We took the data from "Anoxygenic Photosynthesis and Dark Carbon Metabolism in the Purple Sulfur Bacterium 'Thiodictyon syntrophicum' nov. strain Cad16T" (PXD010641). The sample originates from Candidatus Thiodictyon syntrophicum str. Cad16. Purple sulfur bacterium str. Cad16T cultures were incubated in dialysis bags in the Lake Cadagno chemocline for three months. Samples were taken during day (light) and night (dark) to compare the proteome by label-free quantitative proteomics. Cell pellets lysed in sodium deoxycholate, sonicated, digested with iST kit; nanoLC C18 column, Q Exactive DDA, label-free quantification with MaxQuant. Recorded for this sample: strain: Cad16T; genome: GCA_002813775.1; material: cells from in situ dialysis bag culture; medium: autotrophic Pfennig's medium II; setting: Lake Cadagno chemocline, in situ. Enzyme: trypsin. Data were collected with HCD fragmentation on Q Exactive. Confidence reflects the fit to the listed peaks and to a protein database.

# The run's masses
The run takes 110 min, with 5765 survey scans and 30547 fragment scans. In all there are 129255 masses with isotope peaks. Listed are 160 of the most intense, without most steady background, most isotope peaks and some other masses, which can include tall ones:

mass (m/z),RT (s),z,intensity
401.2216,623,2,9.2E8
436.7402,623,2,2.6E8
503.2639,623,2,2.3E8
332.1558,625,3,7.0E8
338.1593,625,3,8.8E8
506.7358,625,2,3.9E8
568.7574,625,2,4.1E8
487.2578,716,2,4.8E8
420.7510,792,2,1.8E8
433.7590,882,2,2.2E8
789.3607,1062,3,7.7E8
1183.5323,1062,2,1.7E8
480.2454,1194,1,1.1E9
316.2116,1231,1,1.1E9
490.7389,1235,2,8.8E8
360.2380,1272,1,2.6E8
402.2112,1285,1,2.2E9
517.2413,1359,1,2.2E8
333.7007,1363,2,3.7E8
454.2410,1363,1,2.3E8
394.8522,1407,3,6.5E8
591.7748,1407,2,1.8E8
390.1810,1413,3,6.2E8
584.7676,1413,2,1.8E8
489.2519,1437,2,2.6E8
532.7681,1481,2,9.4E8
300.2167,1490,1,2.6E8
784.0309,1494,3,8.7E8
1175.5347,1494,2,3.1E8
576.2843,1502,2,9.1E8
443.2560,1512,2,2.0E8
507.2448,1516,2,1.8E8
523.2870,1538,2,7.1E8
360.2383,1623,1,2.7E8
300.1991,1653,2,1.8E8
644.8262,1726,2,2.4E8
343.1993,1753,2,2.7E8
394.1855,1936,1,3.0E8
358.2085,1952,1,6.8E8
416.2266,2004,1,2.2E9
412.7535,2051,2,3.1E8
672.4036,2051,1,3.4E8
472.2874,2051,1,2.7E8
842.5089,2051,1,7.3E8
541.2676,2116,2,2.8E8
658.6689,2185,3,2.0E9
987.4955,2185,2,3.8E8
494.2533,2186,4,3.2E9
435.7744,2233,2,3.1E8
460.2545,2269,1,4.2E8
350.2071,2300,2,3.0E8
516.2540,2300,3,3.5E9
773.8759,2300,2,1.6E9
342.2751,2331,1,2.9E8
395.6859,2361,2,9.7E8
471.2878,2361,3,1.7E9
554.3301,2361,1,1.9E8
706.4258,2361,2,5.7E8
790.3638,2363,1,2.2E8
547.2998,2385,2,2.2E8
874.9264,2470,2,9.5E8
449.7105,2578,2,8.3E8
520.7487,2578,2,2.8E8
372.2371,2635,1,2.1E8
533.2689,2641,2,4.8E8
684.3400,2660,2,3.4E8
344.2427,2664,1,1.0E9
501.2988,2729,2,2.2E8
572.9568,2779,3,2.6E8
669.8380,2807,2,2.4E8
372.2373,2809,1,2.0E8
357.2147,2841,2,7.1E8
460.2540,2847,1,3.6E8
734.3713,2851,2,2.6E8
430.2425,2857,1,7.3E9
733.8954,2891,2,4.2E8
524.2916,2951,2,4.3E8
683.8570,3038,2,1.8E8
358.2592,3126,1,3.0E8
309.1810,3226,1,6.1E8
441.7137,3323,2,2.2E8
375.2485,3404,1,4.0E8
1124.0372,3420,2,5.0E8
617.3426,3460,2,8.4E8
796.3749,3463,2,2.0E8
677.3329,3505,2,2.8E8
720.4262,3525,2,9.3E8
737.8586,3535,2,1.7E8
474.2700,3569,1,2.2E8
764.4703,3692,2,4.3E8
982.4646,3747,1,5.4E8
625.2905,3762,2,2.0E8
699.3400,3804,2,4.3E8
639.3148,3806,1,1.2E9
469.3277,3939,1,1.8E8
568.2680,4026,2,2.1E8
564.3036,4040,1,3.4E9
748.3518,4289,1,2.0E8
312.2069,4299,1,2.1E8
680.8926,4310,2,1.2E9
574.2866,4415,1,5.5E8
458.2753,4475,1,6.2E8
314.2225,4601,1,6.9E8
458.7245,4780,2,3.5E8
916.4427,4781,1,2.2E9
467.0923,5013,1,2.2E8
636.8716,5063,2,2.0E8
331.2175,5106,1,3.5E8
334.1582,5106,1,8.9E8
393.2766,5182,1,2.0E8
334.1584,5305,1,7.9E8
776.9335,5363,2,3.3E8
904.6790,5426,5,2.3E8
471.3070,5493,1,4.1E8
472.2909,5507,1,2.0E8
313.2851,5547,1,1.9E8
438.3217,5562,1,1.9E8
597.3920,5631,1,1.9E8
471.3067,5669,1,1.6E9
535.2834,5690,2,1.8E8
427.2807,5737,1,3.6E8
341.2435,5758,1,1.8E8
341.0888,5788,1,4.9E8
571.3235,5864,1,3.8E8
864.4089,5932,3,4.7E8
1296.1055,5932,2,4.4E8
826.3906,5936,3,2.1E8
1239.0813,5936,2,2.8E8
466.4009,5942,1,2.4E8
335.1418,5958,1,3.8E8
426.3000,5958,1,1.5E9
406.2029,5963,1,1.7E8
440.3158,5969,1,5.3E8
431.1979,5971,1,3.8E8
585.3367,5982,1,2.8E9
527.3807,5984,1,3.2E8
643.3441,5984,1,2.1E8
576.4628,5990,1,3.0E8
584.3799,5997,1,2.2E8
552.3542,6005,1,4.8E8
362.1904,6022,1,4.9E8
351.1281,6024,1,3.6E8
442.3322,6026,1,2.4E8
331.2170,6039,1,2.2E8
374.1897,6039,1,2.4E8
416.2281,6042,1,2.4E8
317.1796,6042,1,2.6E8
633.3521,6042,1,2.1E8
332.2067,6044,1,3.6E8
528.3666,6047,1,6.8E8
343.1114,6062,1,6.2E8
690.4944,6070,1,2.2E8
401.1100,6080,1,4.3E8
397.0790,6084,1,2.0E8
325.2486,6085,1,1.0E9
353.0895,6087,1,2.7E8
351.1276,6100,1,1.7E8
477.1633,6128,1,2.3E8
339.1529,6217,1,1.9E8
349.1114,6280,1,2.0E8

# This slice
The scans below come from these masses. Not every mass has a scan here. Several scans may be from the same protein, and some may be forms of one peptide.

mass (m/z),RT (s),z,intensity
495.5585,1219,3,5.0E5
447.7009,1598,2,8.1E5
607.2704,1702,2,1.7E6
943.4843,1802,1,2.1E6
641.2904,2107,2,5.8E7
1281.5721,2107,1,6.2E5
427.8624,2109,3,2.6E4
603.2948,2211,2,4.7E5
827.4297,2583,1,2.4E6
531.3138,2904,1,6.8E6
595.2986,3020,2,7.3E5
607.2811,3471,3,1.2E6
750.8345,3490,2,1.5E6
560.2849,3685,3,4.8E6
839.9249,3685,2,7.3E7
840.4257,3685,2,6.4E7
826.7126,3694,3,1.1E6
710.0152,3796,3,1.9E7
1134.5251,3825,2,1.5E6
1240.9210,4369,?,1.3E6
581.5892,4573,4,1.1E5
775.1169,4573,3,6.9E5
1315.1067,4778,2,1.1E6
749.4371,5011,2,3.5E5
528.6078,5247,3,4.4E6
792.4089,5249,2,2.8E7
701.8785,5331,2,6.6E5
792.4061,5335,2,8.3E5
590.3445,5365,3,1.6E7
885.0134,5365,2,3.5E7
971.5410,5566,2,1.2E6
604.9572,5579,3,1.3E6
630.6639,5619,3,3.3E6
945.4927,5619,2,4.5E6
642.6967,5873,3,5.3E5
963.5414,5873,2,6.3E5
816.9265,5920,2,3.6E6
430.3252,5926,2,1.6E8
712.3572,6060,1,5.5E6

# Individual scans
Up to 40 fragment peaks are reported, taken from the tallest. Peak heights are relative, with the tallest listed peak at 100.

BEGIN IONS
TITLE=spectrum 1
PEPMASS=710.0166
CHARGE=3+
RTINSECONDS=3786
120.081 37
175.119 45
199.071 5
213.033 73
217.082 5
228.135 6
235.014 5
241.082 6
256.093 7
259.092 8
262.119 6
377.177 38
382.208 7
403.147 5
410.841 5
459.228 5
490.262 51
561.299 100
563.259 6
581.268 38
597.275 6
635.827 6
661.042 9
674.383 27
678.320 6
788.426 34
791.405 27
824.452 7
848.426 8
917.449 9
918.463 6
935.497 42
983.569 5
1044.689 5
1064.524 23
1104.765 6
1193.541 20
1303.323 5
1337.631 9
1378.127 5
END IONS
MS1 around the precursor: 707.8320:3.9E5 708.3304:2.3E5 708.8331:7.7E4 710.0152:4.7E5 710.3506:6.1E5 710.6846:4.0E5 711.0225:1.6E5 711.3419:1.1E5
Best match: VAGHTDPIGSEEFNLALSDR
Certainty: 99%
Protein: OmpA-like domain-containing protein (THSYN_05430, A0A2K8U4C5, Candidatus Thiodictyon)
Matched peaks:
m/z 120.081: F immonium
m/z 175.119: y1
m/z 199.071: internal-TD-18
m/z 217.082: internal-TD
m/z 228.135: b3
m/z 241.082: internal-EE-18
m/z 259.092: internal-EE
m/z 262.119: internal-FN
m/z 377.177: y3
m/z 403.147: internal-GSEE
m/z 459.228: b10-18(2+)
m/z 490.262: y4
m/z 561.299: y5
m/z 563.259: b6-18
m/z 581.268: b6
m/z 597.275: b12(2+)
m/z 674.383: y6
m/z 678.320: b7
m/z 788.426: y7
m/z 791.405: b8
m/z 848.426: b9
m/z 917.449: b10-18
m/z 918.463: y8-17
m/z 935.497: y8
m/z 1064.524: p(2+)
m/z 1193.541: b12
m/z 1337.631: y12

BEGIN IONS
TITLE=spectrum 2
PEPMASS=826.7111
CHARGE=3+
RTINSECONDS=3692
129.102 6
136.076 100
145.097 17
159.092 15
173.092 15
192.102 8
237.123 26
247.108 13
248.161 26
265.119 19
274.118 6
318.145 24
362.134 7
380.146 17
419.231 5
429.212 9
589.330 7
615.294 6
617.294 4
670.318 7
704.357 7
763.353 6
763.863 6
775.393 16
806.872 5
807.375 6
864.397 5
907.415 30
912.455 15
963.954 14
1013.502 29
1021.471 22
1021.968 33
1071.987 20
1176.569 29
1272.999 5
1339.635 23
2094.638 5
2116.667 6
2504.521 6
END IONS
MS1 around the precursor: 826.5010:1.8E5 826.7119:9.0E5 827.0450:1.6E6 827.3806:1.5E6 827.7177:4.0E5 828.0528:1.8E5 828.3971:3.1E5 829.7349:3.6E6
Best match: ATYTDLSNSWYYTHADNNITK
Certainty: 99%
Protein: OmpA-like domain-containing protein (THSYN_05430, A0A2K8U4C5, Candidatus Thiodictyon)
Matched peaks:
m/z 129.102: y1-18
m/z 136.076: Y immonium
m/z 145.097: a2
m/z 159.092: W immonium
m/z 173.092: b2
m/z 237.123: internal-TY-28
m/z 247.108: internal-TY-18
m/z 248.161: y2
m/z 265.119: internal-TY
m/z 274.118: internal-SW
m/z 318.145: b3-18
m/z 362.134: internal-YTD-18
m/z 380.146: internal-YTD
m/z 589.330: y5
m/z 670.318: y11(2+)
m/z 704.357: y6
m/z 763.353: y12(2+)
m/z 775.393: y7
m/z 806.872: y13(2+)
m/z 807.375: y13(2+) iso1
m/z 907.415: y15(2+)
m/z 912.455: y8
m/z 963.954: y16(2+)
m/z 1013.502: y9
m/z 1021.471: y17(2+)
m/z 1021.968: y17(2+) iso1
m/z 1071.987: y18(2+)
m/z 1176.569: y10
m/z 1339.635: y11

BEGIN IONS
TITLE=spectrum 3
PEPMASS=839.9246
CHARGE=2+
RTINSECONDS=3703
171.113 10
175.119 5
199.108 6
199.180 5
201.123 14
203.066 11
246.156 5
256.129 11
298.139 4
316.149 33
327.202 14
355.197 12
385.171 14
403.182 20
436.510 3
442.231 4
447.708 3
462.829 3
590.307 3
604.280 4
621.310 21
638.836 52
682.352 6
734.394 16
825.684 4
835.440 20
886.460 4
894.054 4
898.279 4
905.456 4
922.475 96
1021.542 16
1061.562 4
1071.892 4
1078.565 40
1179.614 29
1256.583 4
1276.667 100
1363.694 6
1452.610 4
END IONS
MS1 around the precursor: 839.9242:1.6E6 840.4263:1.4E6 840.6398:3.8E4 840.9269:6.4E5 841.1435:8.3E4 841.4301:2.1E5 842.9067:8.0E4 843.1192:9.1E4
Best match: SDLSPTGVSTINNFAR
Certainty: 99%
Protein: OmpA-like domain-containing protein (THSYN_05430, A0A2K8U4C5, Candidatus Thiodictyon)
Matched peaks:
m/z 171.113: internal-PT-28
m/z 175.119: y1
m/z 199.108: internal-PT
m/z 201.123: internal-LS
m/z 203.066: b2
m/z 246.156: y2
m/z 256.129: internal-PTG
m/z 298.139: b3-18
m/z 316.149: b3
m/z 355.197: internal-PTGV
m/z 385.171: b4-18
m/z 403.182: b4
m/z 442.231: internal-PTGVS
m/z 590.307: y11(2+)
m/z 604.280: y5-17
m/z 621.310: y5
m/z 638.836: y12(2+)
m/z 682.352: y13(2+)
m/z 734.394: y6
m/z 835.440: y7
m/z 922.475: y8
m/z 1021.542: y9
m/z 1078.565: y10
m/z 1179.614: y11
m/z 1276.667: y12
m/z 1363.694: y13

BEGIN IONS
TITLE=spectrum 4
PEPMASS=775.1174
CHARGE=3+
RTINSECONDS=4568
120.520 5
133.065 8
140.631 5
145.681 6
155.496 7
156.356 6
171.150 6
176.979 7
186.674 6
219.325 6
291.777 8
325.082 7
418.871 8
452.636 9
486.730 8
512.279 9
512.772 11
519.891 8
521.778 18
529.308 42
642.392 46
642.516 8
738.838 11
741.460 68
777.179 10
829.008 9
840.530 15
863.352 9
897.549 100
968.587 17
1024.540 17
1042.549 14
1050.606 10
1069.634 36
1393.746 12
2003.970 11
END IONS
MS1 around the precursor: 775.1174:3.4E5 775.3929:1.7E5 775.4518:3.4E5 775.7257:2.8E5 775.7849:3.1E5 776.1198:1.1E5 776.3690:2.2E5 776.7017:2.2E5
Best match: VVNNKTLGDTIVTAGVVIPLGSR
Certainty: 90%
Protein: OmpA-like domain-containing protein (THSYN_05430, A0A2K8U4C5, Candidatus Thiodictyon)
Matched peaks:
m/z 171.150: a2
m/z 512.279: y5-17
m/z 512.772: b10-18(2+)
m/z 521.778: b10(2+)
m/z 529.308: y5
m/z 642.392: y6
m/z 741.460: y7
m/z 840.530: y8
m/z 897.549: y9
m/z 968.587: y10
m/z 1024.540: b10-18
m/z 1042.549: b10
m/z 1069.634: y11

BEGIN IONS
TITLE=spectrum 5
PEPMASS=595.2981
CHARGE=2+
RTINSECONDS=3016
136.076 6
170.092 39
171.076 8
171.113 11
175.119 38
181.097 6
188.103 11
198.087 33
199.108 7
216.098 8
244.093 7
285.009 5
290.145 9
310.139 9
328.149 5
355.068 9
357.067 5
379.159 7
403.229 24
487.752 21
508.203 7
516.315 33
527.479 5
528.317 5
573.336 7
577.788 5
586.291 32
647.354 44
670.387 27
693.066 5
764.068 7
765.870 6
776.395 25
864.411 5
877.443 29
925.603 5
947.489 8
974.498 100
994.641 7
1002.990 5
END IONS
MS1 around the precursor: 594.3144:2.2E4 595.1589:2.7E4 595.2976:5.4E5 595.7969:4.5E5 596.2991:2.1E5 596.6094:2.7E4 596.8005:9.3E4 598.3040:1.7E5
Best match: QSPTEMLIDR
Certainty: 99%
Protein: Catalase-peroxidase (katG, A0A2K8U2Z3, Candidatus Thiodictyon)
Matched peaks:
m/z 171.113: internal-PT-28
m/z 175.119: y1
m/z 181.097: internal-PT-18
m/z 188.103: a2
m/z 198.087: b2-18
m/z 199.108: internal-PT
m/z 216.098: b2
m/z 290.145: y2
m/z 310.139: internal-PTE-18
m/z 328.149: internal-PTE
m/z 403.229: y3
m/z 487.752: y8(2+)
m/z 516.315: y4
m/z 586.291: p-18(2+)
m/z 647.354: y5
m/z 776.395: y6
m/z 877.443: y7
m/z 974.498: y8

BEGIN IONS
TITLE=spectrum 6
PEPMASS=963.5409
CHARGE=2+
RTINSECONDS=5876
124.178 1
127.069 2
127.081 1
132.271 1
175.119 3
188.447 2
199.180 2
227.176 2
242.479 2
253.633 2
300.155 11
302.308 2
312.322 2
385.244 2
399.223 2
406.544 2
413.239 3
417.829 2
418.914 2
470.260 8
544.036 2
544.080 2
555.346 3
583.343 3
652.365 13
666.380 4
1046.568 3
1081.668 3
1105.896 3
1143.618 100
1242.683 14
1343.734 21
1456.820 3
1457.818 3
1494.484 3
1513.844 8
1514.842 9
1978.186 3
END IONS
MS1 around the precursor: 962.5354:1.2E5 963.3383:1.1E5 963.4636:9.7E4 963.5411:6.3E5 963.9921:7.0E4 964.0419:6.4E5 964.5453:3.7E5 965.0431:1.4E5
Best match: ADLLGLTVPEMTALVGGLR
Certainty: 90%
Protein: Catalase-peroxidase (katG, A0A2K8U2Z3, Candidatus Thiodictyon)
Matched peaks:
m/z 175.119: y1
m/z 199.180: internal-LL-28
m/z 227.176: internal-LL
m/z 300.155: b3
m/z 385.244: a4
m/z 399.223: internal-DLLG
m/z 413.239: b4
m/z 470.260: b5
m/z 555.346: a6
m/z 583.343: b6
m/z 666.380: b7-18
m/z 1046.568: y10
m/z 1143.618: y11
m/z 1242.683: y12
m/z 1343.734: y13
m/z 1456.820: y14
m/z 1457.818: y14 iso1
m/z 1513.844: y15
m/z 1514.842: y15 iso1

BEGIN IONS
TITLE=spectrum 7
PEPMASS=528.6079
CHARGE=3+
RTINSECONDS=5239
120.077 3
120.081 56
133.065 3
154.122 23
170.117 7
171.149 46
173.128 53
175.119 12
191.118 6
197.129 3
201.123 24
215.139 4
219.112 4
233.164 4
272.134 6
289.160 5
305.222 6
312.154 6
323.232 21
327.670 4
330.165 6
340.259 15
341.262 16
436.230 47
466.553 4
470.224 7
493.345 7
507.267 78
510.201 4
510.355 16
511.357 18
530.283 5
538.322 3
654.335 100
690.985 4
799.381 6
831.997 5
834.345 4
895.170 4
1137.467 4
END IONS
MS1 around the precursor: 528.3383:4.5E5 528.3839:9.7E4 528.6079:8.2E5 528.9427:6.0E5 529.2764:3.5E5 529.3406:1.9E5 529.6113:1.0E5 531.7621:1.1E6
Best match: TVELSADTLFAFNR
Certainty: 99%
Protein: OmpA-like domain-containing protein (THSYN_05430, A0A2K8U4C5, Candidatus Thiodictyon)
Matched peaks:
m/z 120.081: F immonium
m/z 173.128: a2
m/z 175.119: y1
m/z 191.118: internal-FA-28
m/z 197.129: internal-TL-18
m/z 201.123: b2
m/z 215.139: internal-TL
m/z 219.112: internal-FA
m/z 272.134: y2-17
m/z 289.160: y2
m/z 312.154: b3-18
m/z 327.670: y5(2+)
m/z 330.165: b3
m/z 436.230: y3
m/z 507.267: y4
m/z 530.283: b5
m/z 654.335: y5
m/z 799.381: b8-18

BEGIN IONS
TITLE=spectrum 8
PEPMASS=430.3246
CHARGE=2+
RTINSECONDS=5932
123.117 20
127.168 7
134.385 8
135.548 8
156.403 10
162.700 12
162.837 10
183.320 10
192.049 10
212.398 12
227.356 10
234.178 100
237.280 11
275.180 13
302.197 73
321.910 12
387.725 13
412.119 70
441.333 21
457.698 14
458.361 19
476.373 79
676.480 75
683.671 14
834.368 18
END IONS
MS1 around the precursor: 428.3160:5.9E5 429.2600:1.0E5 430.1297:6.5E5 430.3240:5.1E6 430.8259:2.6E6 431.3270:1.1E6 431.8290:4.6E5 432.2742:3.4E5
Best match: not identified

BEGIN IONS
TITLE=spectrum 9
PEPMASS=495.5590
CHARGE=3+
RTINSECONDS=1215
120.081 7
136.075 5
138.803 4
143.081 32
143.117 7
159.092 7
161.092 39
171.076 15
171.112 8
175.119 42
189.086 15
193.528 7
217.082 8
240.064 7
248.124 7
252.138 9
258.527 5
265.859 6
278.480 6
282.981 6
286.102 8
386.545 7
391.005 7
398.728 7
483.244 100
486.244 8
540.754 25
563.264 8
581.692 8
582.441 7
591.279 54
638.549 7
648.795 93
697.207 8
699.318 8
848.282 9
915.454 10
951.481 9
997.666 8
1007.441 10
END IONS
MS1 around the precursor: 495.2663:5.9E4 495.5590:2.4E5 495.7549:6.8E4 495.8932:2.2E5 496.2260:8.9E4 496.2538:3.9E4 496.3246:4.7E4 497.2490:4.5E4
Best match: STDTDGLYEGRDR
Certainty: 99%
Protein: Catalase-peroxidase (katG, A0A2K8U2Z3, Candidatus Thiodictyon)
Matched peaks:
m/z 136.075: Y immonium
m/z 143.117: internal-GL-28
m/z 161.092: a2
m/z 171.076: b2-18
m/z 171.112: internal-GL
m/z 175.119: y1
m/z 189.086: b2
m/z 217.082: internal-TD
m/z 252.138: y4(2+)
m/z 286.102: b3-18
m/z 483.244: y8(2+)
m/z 486.244: y4-17
m/z 540.754: y9(2+)
m/z 591.279: y10(2+)
m/z 648.795: y11(2+)
m/z 699.318: y12(2+)

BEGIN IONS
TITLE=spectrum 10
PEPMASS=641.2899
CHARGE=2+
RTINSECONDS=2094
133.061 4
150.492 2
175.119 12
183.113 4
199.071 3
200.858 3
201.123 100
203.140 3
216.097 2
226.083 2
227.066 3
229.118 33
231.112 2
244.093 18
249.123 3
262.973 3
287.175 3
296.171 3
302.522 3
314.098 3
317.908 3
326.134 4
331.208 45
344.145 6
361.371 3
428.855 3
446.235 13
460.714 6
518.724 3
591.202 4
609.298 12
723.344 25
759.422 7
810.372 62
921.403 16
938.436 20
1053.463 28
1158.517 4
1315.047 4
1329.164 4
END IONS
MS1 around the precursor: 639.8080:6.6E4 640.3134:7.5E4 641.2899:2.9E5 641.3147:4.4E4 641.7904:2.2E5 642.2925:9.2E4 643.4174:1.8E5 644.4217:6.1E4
Best match: DLDQSNYDGVR
Certainty: 99%
Protein: OmpA-like domain-containing protein (THSYN_05430, A0A2K8U4C5, Candidatus Thiodictyon)
Matched peaks:
m/z 175.119: y1
m/z 201.123: a2
m/z 216.097: internal-QS
m/z 229.118: b2
m/z 244.093: internal-DQ
m/z 326.134: b3-18
m/z 331.208: y3
m/z 344.145: b3
m/z 446.235: y4
m/z 460.714: y8-18(2+)
m/z 518.724: y9-17(2+)
m/z 609.298: y5
m/z 723.344: y6
m/z 810.372: y7
m/z 921.403: y8-17
m/z 938.436: y8
m/z 1053.463: y9

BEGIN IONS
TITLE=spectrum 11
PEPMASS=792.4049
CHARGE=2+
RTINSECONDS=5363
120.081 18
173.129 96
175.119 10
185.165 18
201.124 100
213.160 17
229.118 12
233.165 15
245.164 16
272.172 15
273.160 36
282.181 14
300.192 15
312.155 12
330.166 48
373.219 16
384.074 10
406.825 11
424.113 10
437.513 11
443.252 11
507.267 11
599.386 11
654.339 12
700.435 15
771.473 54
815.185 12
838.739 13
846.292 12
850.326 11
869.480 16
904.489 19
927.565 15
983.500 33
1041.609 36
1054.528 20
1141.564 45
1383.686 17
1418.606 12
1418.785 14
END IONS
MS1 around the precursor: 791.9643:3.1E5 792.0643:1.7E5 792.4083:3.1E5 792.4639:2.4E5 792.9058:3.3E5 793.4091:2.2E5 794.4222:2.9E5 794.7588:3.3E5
The same neutral mass as scan 7, in a different charge state, but 2 min later. Recurring here: scan 7's b2, b3, y1, y4 and y5.
Best match: TVELSADTLFAFNR
Certainty: 99%
Protein: OmpA-like domain-containing protein (THSYN_05430, A0A2K8U4C5, Candidatus Thiodictyon)
Matched peaks:
m/z 120.081: F immonium
m/z 173.129: a2
m/z 175.119: y1
m/z 201.124: b2
m/z 229.118: internal-VE
m/z 312.155: b3-18
m/z 330.166: b3
m/z 443.252: b4
m/z 507.267: y4
m/z 654.339: y5
m/z 983.500: y8
m/z 1054.528: y9
m/z 1141.564: y10
m/z 1383.686: y12
Another precursor seems to contribute: VLSLENGVATLLTPR, 2+, precursor 791.96. Ions: b2 213.160, y2 272.172, b3 300.192, y3 373.219, y5 599.386, y6 700.435, y7 771.473, y9 927.565, y10 1041.609

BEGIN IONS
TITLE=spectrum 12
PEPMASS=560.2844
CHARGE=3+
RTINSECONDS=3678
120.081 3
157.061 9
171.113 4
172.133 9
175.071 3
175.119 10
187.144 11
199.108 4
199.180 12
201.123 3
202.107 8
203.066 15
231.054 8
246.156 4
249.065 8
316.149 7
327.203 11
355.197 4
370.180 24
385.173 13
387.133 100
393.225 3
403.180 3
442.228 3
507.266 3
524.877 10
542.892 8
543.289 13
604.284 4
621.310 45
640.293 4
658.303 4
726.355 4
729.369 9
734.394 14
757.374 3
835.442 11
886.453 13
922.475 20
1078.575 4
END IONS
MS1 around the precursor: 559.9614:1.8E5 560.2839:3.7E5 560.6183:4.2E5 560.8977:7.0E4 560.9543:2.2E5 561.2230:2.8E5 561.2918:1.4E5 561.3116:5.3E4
Same neutral mass as scan 3, in a different charge state and at about the same time. Shared peaks include scan 3's b3, b4, y1, y2, y5, y6, y7 and y8.
Best match: SDLSPTGVSTINNFAR
Certainty: 99%
Protein: OmpA-like domain-containing protein (THSYN_05430, A0A2K8U4C5, Candidatus Thiodictyon)
Matched peaks:
m/z 120.081: F immonium
m/z 175.071: a2
m/z 175.119: y1
m/z 203.066: b2
m/z 246.156: y2
m/z 316.149: b3
m/z 355.197: internal-PTGV
m/z 385.173: b4-18
m/z 393.225: y3
m/z 403.180: b4
m/z 442.228: internal-PTGVS
m/z 507.266: y4
m/z 604.284: y5-17
m/z 621.310: y5
m/z 640.293: b7-18
m/z 658.303: b7
m/z 734.394: y6
m/z 757.374: b8
m/z 835.442: y7
m/z 922.475: y8

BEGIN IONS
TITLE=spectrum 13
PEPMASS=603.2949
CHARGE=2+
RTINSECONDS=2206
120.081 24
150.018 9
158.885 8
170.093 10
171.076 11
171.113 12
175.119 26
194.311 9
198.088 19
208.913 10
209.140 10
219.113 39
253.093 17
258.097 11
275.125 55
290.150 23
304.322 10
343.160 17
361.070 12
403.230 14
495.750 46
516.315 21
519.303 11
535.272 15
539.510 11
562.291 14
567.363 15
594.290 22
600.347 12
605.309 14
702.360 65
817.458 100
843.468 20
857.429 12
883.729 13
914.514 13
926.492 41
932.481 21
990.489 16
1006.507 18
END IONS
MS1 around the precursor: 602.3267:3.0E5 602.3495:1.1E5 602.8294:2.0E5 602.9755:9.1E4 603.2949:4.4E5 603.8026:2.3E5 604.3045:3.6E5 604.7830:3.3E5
Compared with scan 5, the neutral mass is about 15.99 Da heavier. Shared peaks include that scan's y1, y2, y3 and y4. Moved by the same mass, divided by the ion's charge: scan 5's y8 to 990.489, y8(2+) to 495.750.
Best match: QSPTEM[Oxidation]LIDR
Certainty: 99%
Protein: Catalase-peroxidase (katG, A0A2K8U2Z3, Candidatus Thiodictyon)
Matched peaks:
m/z 175.119: y1
m/z 198.088: b2-18
m/z 290.150: y2
m/z 403.230: y3
m/z 495.750: y8(2+)
m/z 516.315: y4
m/z 594.290: p-18(2+)
m/z 926.492: y8-64
m/z 990.489: y8

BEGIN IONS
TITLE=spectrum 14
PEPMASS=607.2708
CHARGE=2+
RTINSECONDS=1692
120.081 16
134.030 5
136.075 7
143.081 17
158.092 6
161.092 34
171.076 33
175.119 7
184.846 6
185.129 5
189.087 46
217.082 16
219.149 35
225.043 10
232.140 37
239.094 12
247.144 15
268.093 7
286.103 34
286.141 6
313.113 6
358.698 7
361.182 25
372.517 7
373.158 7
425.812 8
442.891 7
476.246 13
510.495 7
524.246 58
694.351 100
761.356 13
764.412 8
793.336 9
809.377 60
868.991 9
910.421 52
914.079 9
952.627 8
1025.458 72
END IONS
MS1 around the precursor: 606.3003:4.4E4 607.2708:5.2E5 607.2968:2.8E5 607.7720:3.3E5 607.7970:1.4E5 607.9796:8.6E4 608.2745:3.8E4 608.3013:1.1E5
Best match: STDTDGLYEGR
Certainty: 99%
Protein: Catalase-peroxidase (katG, A0A2K8U2Z3, Candidatus Thiodictyon)
Matched peaks:
m/z 136.075: Y immonium
m/z 158.092: y1-17
m/z 161.092: a2
m/z 171.076: b2-18
m/z 175.119: y1
m/z 189.087: b2
m/z 217.082: internal-TD
m/z 232.140: y2
m/z 286.103: b3-18
m/z 286.141: internal-DGL
m/z 361.182: y3
m/z 524.246: y4
m/z 694.351: y6
m/z 809.377: y7
m/z 910.421: y8
m/z 1025.458: y9

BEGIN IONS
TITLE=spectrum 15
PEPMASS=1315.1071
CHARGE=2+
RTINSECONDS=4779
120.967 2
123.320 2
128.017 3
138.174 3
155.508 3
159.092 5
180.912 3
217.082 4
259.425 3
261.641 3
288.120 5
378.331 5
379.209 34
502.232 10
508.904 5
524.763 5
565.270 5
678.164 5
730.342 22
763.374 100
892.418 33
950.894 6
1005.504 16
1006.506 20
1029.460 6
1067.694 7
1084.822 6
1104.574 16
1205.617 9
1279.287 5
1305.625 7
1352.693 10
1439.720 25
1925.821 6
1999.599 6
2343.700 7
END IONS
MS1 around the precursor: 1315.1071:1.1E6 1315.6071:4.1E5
Best match: TDATQEQTDAQSFTVLEPTADGFR isolated at M+1
Certainty: 85%
Other candidates: none of these (15%)
Protein: Catalase-peroxidase (katG, A0A2K8U2Z3, Candidatus Thiodictyon)
Matched peaks:
m/z 217.082: b2
m/z 288.120: b3
m/z 379.209: y3
m/z 565.270: y5
m/z 763.374: y7
m/z 892.418: y8
m/z 1005.504: y9
m/z 1006.506: y9 iso1
m/z 1104.574: y10
m/z 1205.617: y11
m/z 1352.693: y12
m/z 1439.720: y13

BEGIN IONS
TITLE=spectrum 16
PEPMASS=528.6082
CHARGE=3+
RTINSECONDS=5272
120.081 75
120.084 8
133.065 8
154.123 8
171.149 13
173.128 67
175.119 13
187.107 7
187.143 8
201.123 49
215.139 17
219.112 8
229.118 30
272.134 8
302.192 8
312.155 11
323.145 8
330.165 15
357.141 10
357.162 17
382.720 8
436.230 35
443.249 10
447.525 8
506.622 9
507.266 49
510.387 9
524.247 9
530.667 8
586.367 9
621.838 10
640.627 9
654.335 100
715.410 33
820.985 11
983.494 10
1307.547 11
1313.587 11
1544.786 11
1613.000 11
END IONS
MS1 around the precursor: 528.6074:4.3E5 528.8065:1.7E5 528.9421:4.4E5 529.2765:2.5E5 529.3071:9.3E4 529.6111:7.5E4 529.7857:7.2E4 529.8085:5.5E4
Same precursor as scan 7. The peaks in common include scan 7's b2, b3, y1, y3, y4 and y5.
Best match: TVELSADTLFAFNR
Certainty: 99%
Protein: OmpA-like domain-containing protein (THSYN_05430, A0A2K8U4C5, Candidatus Thiodictyon)
Matched peaks:
m/z 120.081: F immonium
m/z 173.128: a2
m/z 175.119: y1
m/z 187.143: internal-TL-28
m/z 201.123: b2
m/z 215.139: internal-TL
m/z 219.112: internal-FA
m/z 229.118: internal-VE
m/z 272.134: y2-17
m/z 312.155: b3-18
m/z 330.165: b3
m/z 436.230: y3
m/z 443.249: b4
m/z 507.266: y4
m/z 654.335: y5
m/z 983.494: y8

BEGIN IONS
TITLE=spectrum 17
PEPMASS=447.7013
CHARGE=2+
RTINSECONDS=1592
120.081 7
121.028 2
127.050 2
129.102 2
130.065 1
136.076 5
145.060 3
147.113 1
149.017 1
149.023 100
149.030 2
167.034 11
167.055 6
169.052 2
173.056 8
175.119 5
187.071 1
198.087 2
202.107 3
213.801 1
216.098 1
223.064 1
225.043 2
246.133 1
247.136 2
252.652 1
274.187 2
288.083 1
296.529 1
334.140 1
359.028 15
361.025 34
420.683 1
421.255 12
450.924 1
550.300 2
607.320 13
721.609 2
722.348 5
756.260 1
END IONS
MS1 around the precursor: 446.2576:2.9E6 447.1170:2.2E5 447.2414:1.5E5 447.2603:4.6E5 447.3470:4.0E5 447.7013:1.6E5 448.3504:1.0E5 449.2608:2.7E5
Best match: DGDGEFVR
Certainty: 99%
Protein: Catalase-peroxidase (katG, A0A2K8U2Z3, Candidatus Thiodictyon)
Matched peaks:
m/z 120.081: F immonium
m/z 145.060: a2
m/z 173.056: b2
m/z 175.119: y1
m/z 274.187: y2
m/z 288.083: b3
m/z 334.140: internal-GEF
m/z 421.255: y3
m/z 550.300: y4
m/z 607.320: y5
m/z 722.348: y6

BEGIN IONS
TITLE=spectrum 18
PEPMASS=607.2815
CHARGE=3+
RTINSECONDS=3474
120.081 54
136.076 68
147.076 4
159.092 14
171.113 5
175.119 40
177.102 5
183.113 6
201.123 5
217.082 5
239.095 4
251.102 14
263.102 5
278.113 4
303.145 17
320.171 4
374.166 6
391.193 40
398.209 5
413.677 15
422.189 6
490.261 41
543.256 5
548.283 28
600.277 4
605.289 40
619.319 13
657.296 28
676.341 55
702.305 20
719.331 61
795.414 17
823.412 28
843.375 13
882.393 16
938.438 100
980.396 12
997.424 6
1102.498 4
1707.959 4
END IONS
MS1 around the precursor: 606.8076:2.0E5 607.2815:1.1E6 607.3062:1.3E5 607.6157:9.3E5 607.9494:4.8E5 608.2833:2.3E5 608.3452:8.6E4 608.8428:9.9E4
Best match: YRIDAGFDYNDVTDR
Certainty: 99%
Protein: OmpA-like domain-containing protein (THSYN_05430, A0A2K8U4C5, Candidatus Thiodictyon)
Matched peaks:
m/z 120.081: F immonium
m/z 136.076: Y immonium
m/z 175.119: y1
m/z 183.113: internal-VT-18
m/z 201.123: internal-VT
m/z 217.082: internal-TD
m/z 263.102: internal-FD
m/z 278.113: internal-YN
m/z 303.145: y5(2+)
m/z 320.171: b2
m/z 374.166: y3-17
m/z 391.193: y3
m/z 490.261: y4
m/z 548.283: b4
m/z 605.289: y5
m/z 619.319: b5
m/z 676.341: b6
m/z 702.305: y6-17
m/z 719.331: y6
m/z 795.414: a7
m/z 823.412: b7
m/z 882.393: y7
m/z 938.438: b8
m/z 980.396: y8-17
m/z 997.424: y8

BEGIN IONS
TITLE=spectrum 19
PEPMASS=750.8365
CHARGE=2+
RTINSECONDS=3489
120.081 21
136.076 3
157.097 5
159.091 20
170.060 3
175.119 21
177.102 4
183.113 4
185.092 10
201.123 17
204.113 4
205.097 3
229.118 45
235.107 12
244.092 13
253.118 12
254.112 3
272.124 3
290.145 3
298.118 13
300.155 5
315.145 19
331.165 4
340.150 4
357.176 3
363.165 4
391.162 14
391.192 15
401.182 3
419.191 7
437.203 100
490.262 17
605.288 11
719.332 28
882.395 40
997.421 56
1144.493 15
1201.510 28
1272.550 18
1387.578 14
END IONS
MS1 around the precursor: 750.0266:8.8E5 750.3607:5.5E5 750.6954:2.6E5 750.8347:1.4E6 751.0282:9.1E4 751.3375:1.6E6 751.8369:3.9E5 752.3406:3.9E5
Relative to scan 18, the neutral mass is about 319.16 Da lighter. The peaks in common include scan 18's y1, y3, y4, y5, y6, y7 and y8. Moved by the same mass: scan 18's b4 to 229.118 (b2 here), b5 to 300.155 (b3 here), b6 to 357.176 (b4 here).
Best match: IDAGFDYNDVTDR
Certainty: 99%
Protein: OmpA-like domain-containing protein (THSYN_05430, A0A2K8U4C5, Candidatus Thiodictyon)
Matched peaks:
m/z 120.081: F immonium
m/z 136.076: Y immonium
m/z 175.119: y1
m/z 177.102: internal-GF-28
m/z 201.123: a2
m/z 205.097: internal-GF
m/z 229.118: b2
m/z 244.092: internal-DAG
m/z 290.145: y2
m/z 300.155: b3
m/z 357.176: b4
m/z 391.162: internal-DAGF
m/z 391.192: y3
m/z 490.262: y4
m/z 605.288: y5
m/z 719.332: y6
m/z 882.395: y7
m/z 997.421: y8
m/z 1144.493: y9
m/z 1201.510: y10
m/z 1272.550: y11
m/z 1387.578: y12

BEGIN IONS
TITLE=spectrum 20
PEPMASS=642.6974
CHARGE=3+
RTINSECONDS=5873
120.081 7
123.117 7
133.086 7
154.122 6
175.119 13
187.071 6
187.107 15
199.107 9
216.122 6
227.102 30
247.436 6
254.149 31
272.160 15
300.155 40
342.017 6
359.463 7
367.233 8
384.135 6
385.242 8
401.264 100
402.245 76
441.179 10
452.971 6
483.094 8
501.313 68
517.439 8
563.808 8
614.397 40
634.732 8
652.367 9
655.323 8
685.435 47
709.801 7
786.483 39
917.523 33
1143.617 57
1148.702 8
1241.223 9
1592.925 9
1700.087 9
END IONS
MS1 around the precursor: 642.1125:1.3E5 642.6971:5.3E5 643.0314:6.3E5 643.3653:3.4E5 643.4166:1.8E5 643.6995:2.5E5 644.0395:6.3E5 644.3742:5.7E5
The same neutral mass as scan 6, at another charge and at about the same time. Shared peaks include that scan's b3, y1 and y11.
Best match: ADLLGLTVPEMTALVGGLR
Certainty: 99%
Protein: Catalase-peroxidase (katG, A0A2K8U2Z3, Candidatus Thiodictyon)
Matched peaks:
m/z 175.119: y1
m/z 187.071: b2
m/z 199.107: internal-PE-28
m/z 227.102: internal-PE
m/z 272.160: a3
m/z 300.155: b3
m/z 385.242: internal-LGLT
m/z 402.245: y4
m/z 501.313: y5
m/z 614.397: y6
m/z 685.435: y7
m/z 786.483: y8
m/z 917.523: y9
m/z 1143.617: y11

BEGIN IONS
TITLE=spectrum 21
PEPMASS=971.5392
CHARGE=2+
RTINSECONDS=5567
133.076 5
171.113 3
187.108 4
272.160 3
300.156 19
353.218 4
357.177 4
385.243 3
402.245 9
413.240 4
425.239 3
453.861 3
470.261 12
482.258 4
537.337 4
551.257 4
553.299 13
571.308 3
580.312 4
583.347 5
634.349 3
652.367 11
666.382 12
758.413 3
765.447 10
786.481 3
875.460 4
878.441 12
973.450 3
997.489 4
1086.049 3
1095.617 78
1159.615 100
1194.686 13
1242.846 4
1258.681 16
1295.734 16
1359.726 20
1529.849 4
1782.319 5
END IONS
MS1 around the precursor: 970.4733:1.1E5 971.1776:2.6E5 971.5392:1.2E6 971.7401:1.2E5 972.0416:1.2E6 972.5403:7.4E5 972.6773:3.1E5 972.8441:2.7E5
Compared with scan 20, this peptide measures about 15.99 Da heavier. Recurring here: scan 20's b3, y4 and y8. Shifted by that mass: that scan's y11 to 1159.615.
Best match: ADLLGLTVPEM[Oxidation]TALVGGLR
Certainty: 90%
Protein: Catalase-peroxidase (katG, A0A2K8U2Z3, Candidatus Thiodictyon)
Matched peaks:
m/z 171.113: internal-LG
m/z 272.160: a3
m/z 300.156: b3
m/z 385.243: a4
m/z 402.245: y4
m/z 413.240: b4
m/z 470.261: b5
m/z 571.308: y11-18(2+)
m/z 580.312: y11(2+)
m/z 583.347: b6
m/z 666.382: b7-18
m/z 765.447: b8-18
m/z 786.481: y8
m/z 1095.617: y11-64
m/z 1159.615: y11
m/z 1194.686: y12-64
m/z 1258.681: y12
m/z 1295.734: y13-64
m/z 1359.726: y13
m/z 1529.849: y15

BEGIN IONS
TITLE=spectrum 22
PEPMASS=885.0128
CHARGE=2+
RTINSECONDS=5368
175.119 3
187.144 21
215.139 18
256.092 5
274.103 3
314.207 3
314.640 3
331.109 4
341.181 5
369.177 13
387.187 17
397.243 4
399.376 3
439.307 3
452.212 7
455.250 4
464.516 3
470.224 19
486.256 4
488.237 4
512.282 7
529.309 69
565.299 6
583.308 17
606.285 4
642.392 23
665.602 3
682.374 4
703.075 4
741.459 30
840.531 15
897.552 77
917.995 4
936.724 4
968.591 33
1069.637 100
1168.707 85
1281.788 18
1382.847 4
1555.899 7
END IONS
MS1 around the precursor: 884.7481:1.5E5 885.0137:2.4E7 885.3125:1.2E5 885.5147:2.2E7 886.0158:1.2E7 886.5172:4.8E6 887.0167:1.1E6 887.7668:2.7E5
Against scan 4, this peptide measures about 554.32 Da lighter. The peaks in common include that scan's y5, y6, y7, y8, y9, y10 and y11. Shifted by that mass: that scan's b10 to 488.237 (b5 here).
Best match: TLGDTIVTAGVVIPLGSR
Certainty: 99%
Protein: OmpA-like domain-containing protein (THSYN_05430, A0A2K8U4C5, Candidatus Thiodictyon)
Matched peaks:
m/z 175.119: y1
m/z 187.144: a2
m/z 215.139: b2
m/z 256.092: internal-GDT-18
m/z 274.103: internal-GDT
m/z 314.207: internal-TIV
m/z 369.177: b4-18
m/z 387.187: b4
m/z 470.224: b5-18
m/z 488.237: b5
m/z 512.282: y5-17
m/z 529.309: y5
m/z 583.308: b6-18
m/z 642.392: y6
m/z 682.374: b7-18
m/z 741.459: y7
m/z 840.531: y8
m/z 897.552: y9
m/z 968.591: y10
m/z 1069.637: y11
m/z 1168.707: y12
m/z 1281.788: y13
m/z 1382.847: y14

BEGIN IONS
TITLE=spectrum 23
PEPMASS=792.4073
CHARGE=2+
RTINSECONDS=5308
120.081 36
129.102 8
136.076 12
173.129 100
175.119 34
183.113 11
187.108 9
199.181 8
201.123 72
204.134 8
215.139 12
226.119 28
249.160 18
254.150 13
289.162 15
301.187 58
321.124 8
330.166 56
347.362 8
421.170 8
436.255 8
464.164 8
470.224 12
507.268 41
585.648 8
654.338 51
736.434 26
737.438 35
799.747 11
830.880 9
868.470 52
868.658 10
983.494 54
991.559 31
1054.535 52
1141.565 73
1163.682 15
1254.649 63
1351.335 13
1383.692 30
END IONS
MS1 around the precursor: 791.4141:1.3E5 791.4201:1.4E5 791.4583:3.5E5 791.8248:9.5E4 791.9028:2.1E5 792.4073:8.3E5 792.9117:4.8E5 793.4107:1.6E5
The same neutral mass as scan 7, at another charge. Shared peaks include scan 7's b2, b3, y1, y2, y4 and y5.
Best match: TVELSADTLFAFNR
Certainty: 99%
Protein: OmpA-like domain-containing protein (THSYN_05430, A0A2K8U4C5, Candidatus Thiodictyon)
Matched peaks:
m/z 120.081: F immonium
m/z 173.129: a2
m/z 175.119: y1
m/z 183.113: b2-18
m/z 201.123: b2
m/z 215.139: internal-TL
m/z 289.162: y2
m/z 330.166: b3
m/z 507.268: y4
m/z 654.338: y5
m/z 868.470: y7
m/z 983.494: y8
m/z 1054.535: y9
m/z 1141.565: y10
m/z 1254.649: y11
m/z 1383.692: y12

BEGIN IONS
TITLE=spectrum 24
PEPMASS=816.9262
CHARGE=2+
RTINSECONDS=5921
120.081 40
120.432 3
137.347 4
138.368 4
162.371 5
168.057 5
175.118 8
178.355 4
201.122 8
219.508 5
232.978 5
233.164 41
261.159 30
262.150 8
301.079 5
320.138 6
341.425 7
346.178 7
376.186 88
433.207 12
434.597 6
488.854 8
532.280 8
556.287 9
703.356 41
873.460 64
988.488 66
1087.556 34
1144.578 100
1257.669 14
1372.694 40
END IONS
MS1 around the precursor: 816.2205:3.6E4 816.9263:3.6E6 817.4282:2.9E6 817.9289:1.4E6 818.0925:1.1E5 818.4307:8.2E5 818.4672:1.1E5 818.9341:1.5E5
Best match: IFDIGVDGLFFFSR
Certainty: 99%
Protein: OmpA-like domain-containing protein (THSYN_05430, A0A2K8U4C5, Candidatus Thiodictyon)
Matched peaks:
m/z 120.081: F immonium
m/z 175.118: y1
m/z 233.164: a2
m/z 261.159: b2
m/z 262.150: y2
m/z 376.186: b3
m/z 433.207: internal-FDIG
m/z 556.287: y4
m/z 703.356: y5
m/z 873.460: y7
m/z 988.488: y8
m/z 1087.556: y9
m/z 1144.578: y10
m/z 1257.669: y11
m/z 1372.694: y12

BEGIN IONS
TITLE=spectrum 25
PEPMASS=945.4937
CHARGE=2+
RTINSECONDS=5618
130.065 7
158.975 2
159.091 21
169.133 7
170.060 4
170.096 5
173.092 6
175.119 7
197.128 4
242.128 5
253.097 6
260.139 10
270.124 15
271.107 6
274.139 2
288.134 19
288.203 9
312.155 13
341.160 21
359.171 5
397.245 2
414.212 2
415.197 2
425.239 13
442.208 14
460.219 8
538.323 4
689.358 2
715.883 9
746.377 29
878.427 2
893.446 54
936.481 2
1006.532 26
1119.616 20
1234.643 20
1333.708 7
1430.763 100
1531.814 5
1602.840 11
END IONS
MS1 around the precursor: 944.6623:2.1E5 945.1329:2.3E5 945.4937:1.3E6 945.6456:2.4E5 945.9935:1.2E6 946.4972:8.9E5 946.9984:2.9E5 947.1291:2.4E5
Best match: WTATPVDLIFGSNAELR
Certainty: 99%
Protein: Catalase-peroxidase (katG, A0A2K8U2Z3, Candidatus Thiodictyon)
Matched peaks:
m/z 159.091: W immonium
m/z 169.133: internal-PV-28
m/z 173.092: internal-TA
m/z 175.119: y1
m/z 197.128: internal-PV
m/z 260.139: a2
m/z 270.124: b2-18
m/z 274.139: internal-TAT
m/z 288.134: b2
m/z 288.203: y2
m/z 312.155: internal-PVD
m/z 341.160: b3-18
m/z 359.171: b3
m/z 425.239: internal-PVDL
m/z 442.208: b4-18
m/z 460.219: b4
m/z 538.323: internal-PVDLI
m/z 689.358: y6
m/z 715.883: y13(2+)
m/z 746.377: y7
m/z 893.446: y8
m/z 936.481: p-18(2+)
m/z 1006.532: y9
m/z 1119.616: y10
m/z 1234.643: y11
m/z 1333.708: y12
m/z 1430.763: y13
m/z 1531.814: y14
m/z 1602.840: y15

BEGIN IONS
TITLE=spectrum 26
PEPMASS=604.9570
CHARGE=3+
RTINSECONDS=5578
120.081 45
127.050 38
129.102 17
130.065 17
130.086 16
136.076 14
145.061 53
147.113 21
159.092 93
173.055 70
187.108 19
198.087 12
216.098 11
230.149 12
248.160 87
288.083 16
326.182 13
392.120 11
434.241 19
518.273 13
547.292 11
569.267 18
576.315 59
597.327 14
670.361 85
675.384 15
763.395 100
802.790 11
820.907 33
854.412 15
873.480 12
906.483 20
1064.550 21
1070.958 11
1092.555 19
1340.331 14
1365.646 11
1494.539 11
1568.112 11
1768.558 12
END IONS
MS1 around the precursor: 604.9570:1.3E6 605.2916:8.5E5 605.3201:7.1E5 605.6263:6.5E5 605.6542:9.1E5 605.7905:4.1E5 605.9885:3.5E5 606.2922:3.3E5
Best match: DGDGEFVRDFVAAWTK
Certainty: 99%
Protein: Catalase-peroxidase (katG, A0A2K8U2Z3, Candidatus Thiodictyon)
Matched peaks:
m/z 120.081: F immonium
m/z 129.102: y1-18
m/z 130.086: y1-17
m/z 145.061: a2
m/z 147.113: y1
m/z 159.092: W immonium
m/z 173.055: b2
m/z 230.149: y2-18
m/z 248.160: y2
m/z 288.083: b3
m/z 434.241: y3
m/z 518.273: internal-FVRD
m/z 547.292: y9(2+)
m/z 576.315: y5
m/z 670.361: y11(2+)
m/z 675.384: y6
m/z 763.395: y13(2+)
m/z 820.907: y14(2+)

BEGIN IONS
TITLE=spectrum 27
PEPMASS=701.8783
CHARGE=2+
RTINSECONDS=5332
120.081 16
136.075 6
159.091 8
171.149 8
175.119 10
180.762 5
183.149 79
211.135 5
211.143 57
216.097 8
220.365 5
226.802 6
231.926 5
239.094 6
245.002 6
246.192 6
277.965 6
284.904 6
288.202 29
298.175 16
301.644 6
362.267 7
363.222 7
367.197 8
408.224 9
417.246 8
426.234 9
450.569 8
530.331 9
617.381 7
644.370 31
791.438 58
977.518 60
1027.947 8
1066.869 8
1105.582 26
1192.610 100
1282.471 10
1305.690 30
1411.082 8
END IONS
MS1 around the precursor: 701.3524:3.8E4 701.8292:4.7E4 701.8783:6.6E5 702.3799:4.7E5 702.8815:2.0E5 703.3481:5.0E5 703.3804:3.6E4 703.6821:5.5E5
Best match: PLSQWFNLELR
Certainty: 99%
Protein: OmpA-like domain-containing protein (THSYN_05430, A0A2K8U4C5, Candidatus Thiodictyon)
Matched peaks:
m/z 120.081: F immonium
m/z 159.091: W immonium
m/z 175.119: y1
m/z 183.149: a2
m/z 211.143: b2
m/z 216.097: internal-SQ
m/z 288.202: y2
m/z 298.175: b3
m/z 408.224: b4-18
m/z 417.246: y3
m/z 426.234: b4
m/z 530.331: y4
m/z 644.370: y5
m/z 791.438: y6
m/z 977.518: y7
m/z 1105.582: y8
m/z 1192.610: y9
m/z 1305.690: y10

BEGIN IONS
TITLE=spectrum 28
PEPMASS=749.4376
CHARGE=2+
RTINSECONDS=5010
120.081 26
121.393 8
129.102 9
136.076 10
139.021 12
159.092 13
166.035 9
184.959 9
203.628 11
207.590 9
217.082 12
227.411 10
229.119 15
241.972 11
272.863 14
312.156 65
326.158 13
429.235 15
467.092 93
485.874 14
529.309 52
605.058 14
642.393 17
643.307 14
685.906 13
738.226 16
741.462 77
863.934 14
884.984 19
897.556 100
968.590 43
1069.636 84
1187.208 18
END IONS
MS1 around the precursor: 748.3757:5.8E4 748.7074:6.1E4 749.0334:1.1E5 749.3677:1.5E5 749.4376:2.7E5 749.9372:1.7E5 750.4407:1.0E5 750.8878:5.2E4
Against scan 22, the neutral mass is about 271.15 Da lighter. Recurring here: that scan's y5, y6, y7, y9, y10 and y11. Shifted by that mass: that scan's b5 to 217.082 (b2 here).
Best match: DTIVTAGVVIPLGSR
Certainty: 99%
Protein: OmpA-like domain-containing protein (THSYN_05430, A0A2K8U4C5, Candidatus Thiodictyon)
Matched peaks:
m/z 217.082: b2
m/z 312.156: b3-18
m/z 429.235: b4
m/z 529.309: y5
m/z 642.393: y6
m/z 741.462: y7
m/z 897.556: y9
m/z 968.590: y10
m/z 1069.636: y11

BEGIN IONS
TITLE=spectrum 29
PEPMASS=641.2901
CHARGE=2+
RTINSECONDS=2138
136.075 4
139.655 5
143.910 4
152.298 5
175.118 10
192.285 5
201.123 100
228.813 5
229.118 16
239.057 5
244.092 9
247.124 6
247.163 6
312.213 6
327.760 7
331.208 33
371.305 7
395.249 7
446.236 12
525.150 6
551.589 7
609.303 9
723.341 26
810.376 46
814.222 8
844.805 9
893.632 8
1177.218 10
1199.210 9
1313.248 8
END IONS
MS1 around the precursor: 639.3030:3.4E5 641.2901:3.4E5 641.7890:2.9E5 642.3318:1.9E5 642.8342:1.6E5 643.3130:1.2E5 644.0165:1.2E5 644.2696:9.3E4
Same precursor as scan 10. Shared peaks include that scan's b2, y1, y3, y4, y5, y6 and y7.
Best match: DLDQSNYDGVR
Certainty: 99%
Protein: OmpA-like domain-containing protein (THSYN_05430, A0A2K8U4C5, Candidatus Thiodictyon)
Matched peaks:
m/z 136.075: Y immonium
m/z 175.118: y1
m/z 201.123: a2
m/z 229.118: b2
m/z 244.092: internal-DQ
m/z 331.208: y3
m/z 446.236: y4
m/z 609.303: y5
m/z 723.341: y6
m/z 810.376: y7

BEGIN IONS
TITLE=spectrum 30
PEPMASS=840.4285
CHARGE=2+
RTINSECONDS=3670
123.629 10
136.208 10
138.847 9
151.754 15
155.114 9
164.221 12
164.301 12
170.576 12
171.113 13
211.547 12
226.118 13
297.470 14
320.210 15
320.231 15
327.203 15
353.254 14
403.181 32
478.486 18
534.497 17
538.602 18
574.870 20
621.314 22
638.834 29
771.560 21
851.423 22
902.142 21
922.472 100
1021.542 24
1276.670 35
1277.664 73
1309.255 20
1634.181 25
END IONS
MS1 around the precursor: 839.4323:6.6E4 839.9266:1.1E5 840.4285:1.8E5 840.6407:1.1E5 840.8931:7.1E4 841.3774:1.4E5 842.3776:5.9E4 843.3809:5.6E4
Best match: SDLSPTGVSTINNFAR isolated at M+1
Certainty: 85%
Other candidates: none of these (15%)
Protein: OmpA-like domain-containing protein (THSYN_05430, A0A2K8U4C5, Candidatus Thiodictyon)
Matched peaks:
m/z 403.181: b4
m/z 621.314: y5
m/z 638.834: y12(2+)
m/z 922.472: y8
m/z 1021.542: y9
m/z 1276.670: y12
m/z 1277.664: y12 iso1

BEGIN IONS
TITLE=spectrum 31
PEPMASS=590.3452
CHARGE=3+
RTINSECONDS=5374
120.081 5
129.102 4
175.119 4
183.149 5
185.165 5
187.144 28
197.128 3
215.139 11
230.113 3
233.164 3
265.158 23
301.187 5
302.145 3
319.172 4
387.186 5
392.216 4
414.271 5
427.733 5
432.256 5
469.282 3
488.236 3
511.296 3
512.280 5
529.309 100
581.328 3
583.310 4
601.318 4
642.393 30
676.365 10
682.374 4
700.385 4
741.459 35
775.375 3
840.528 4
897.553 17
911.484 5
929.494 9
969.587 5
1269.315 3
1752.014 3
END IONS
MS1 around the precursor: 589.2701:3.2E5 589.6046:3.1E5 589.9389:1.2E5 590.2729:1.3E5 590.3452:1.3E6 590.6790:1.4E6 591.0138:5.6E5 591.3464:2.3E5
Same neutral mass as scan 22, at another charge and at about the same time. Shared peaks include scan 22's b4, b5, y1, y5, y6, y7, y8 and y9.
Best match: TLGDTIVTAGVVIPLGSR
Certainty: 99%
Protein: OmpA-like domain-containing protein (THSYN_05430, A0A2K8U4C5, Candidatus Thiodictyon)
Matched peaks:
m/z 175.119: y1
m/z 187.144: a2
m/z 197.128: b2-18
m/z 215.139: b2
m/z 230.113: internal-TAG
m/z 265.158: y5(2+)
m/z 302.145: y3-17
m/z 319.172: y3
m/z 387.186: b4
m/z 432.256: y4
m/z 488.236: b5
m/z 511.296: y5-18
m/z 512.280: y5-17
m/z 529.309: y5
m/z 583.310: b6-18
m/z 601.318: b6
m/z 642.393: y6
m/z 682.374: b7-18
m/z 700.385: b7
m/z 741.459: y7
m/z 840.528: y8
m/z 897.553: y9
m/z 911.484: b10-18
m/z 929.494: b10

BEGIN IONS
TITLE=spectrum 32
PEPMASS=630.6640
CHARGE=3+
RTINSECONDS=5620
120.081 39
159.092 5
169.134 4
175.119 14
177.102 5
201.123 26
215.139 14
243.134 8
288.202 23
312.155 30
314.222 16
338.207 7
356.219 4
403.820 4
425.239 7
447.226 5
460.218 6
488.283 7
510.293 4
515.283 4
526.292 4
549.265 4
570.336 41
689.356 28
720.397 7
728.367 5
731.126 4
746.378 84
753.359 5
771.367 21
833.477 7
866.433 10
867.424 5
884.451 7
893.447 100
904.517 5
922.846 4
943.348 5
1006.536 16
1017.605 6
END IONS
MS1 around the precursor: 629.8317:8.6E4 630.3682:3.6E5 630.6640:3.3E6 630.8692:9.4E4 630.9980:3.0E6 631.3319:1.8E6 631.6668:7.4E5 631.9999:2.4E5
The same neutral mass as scan 25, at another charge and at about the same time. Recurring here: that scan's b4, y1, y2, y6, y7, y8 and y9.
Best match: WTATPVDLIFGSNAELR
Certainty: 99%
Protein: Catalase-peroxidase (katG, A0A2K8U2Z3, Candidatus Thiodictyon)
Matched peaks:
m/z 120.081: F immonium
m/z 159.092: W immonium
m/z 175.119: y1
m/z 215.139: internal-EL-28
m/z 243.134: internal-EL
m/z 288.202: y2
m/z 312.155: internal-PVD
m/z 425.239: internal-PVDL
m/z 447.226: y8(2+)
m/z 460.218: b4
m/z 488.283: y4
m/z 689.356: y6
m/z 728.367: y7-18
m/z 746.378: y7
m/z 753.359: b7-18
m/z 771.367: b7
m/z 866.433: b8-18
m/z 884.451: b8
m/z 893.447: y8
m/z 1006.536: y9

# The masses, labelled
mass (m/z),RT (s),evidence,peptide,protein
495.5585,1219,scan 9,STDTDGLYEGRDR,katG
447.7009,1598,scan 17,DGDGEFVR,katG
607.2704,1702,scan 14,STDTDGLYEGR,katG
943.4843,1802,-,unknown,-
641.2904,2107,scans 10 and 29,DLDQSNYDGVR,OmpA-like domain-containing protein (A0A2K8U4C5)
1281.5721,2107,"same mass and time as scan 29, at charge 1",DLDQSNYDGVR,OmpA-like domain-containing protein (A0A2K8U4C5)
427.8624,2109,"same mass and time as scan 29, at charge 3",DLDQSNYDGVR,OmpA-like domain-containing protein (A0A2K8U4C5)
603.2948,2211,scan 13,QSPTEM[Oxidation]LIDR,katG
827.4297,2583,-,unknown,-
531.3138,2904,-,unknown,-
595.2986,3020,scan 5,QSPTEMLIDR,katG
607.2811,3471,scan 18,YRIDAGFDYNDVTDR,OmpA-like domain-containing protein (A0A2K8U4C5)
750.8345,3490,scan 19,IDAGFDYNDVTDR,OmpA-like domain-containing protein (A0A2K8U4C5)
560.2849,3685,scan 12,SDLSPTGVSTINNFAR,OmpA-like domain-containing protein (A0A2K8U4C5)
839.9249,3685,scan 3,SDLSPTGVSTINNFAR,OmpA-like domain-containing protein (A0A2K8U4C5)
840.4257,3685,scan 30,SDLSPTGVSTINNFAR isolated at M+1,OmpA-like domain-containing protein (A0A2K8U4C5)
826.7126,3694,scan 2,ATYTDLSNSWYYTHADNNITK,OmpA-like domain-containing protein (A0A2K8U4C5)
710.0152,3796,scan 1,VAGHTDPIGSEEFNLALSDR,OmpA-like domain-containing protein (A0A2K8U4C5)
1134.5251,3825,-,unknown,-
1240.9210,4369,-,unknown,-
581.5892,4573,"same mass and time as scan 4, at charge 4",VVNNKTLGDTIVTAGVVIPLGSR,OmpA-like domain-containing protein (A0A2K8U4C5)
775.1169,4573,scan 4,VVNNKTLGDTIVTAGVVIPLGSR,OmpA-like domain-containing protein (A0A2K8U4C5)
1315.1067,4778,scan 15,TDATQEQTDAQSFTVLEPTADGFR isolated at M+1,katG
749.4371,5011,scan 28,DTIVTAGVVIPLGSR,OmpA-like domain-containing protein (A0A2K8U4C5)
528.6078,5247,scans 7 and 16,TVELSADTLFAFNR,OmpA-like domain-containing protein (A0A2K8U4C5)
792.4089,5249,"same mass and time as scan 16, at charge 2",TVELSADTLFAFNR,OmpA-like domain-containing protein (A0A2K8U4C5)
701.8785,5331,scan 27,PLSQWFNLELR,OmpA-like domain-containing protein (A0A2K8U4C5)
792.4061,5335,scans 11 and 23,TVELSADTLFAFNR,OmpA-like domain-containing protein (A0A2K8U4C5)
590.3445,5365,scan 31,TLGDTIVTAGVVIPLGSR,OmpA-like domain-containing protein (A0A2K8U4C5)
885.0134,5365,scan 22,TLGDTIVTAGVVIPLGSR,OmpA-like domain-containing protein (A0A2K8U4C5)
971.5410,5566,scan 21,ADLLGLTVPEM[Oxidation]TALVGGLR,katG
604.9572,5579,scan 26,DGDGEFVRDFVAAWTK,katG
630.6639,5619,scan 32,WTATPVDLIFGSNAELR,katG
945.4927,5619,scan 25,WTATPVDLIFGSNAELR,katG
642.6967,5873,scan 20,ADLLGLTVPEMTALVGGLR,katG
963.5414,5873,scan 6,ADLLGLTVPEMTALVGGLR,katG
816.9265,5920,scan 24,IFDIGVDGLFFFSR,OmpA-like domain-containing protein (A0A2K8U4C5)
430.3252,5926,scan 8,unknown,-
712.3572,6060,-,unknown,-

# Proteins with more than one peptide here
- Scans 1, 2, 3, 4, 7, 10, 11, 12, 16, 18, 19, 22, 23, 24, 27, 28, 29, 30 and 31: 12 peptides of OmpA-like domain-containing protein (THSYN_05430, A0A2K8U4C5, Candidatus Thiodictyon). These scans cover residues 67-98, 105-118, 181-218 and 226-286 of its 352 residues.
- Scans 5, 6, 9, 13, 14, 15, 17, 20, 21, 25, 26 and 32: 8 peptides of Catalase-peroxidase (katG, A0A2K8U2Z3, Candidatus Thiodictyon). These scans cover residues 571-594, 603-631, 670-682, 689-705 and 715-730 of its 742 residues.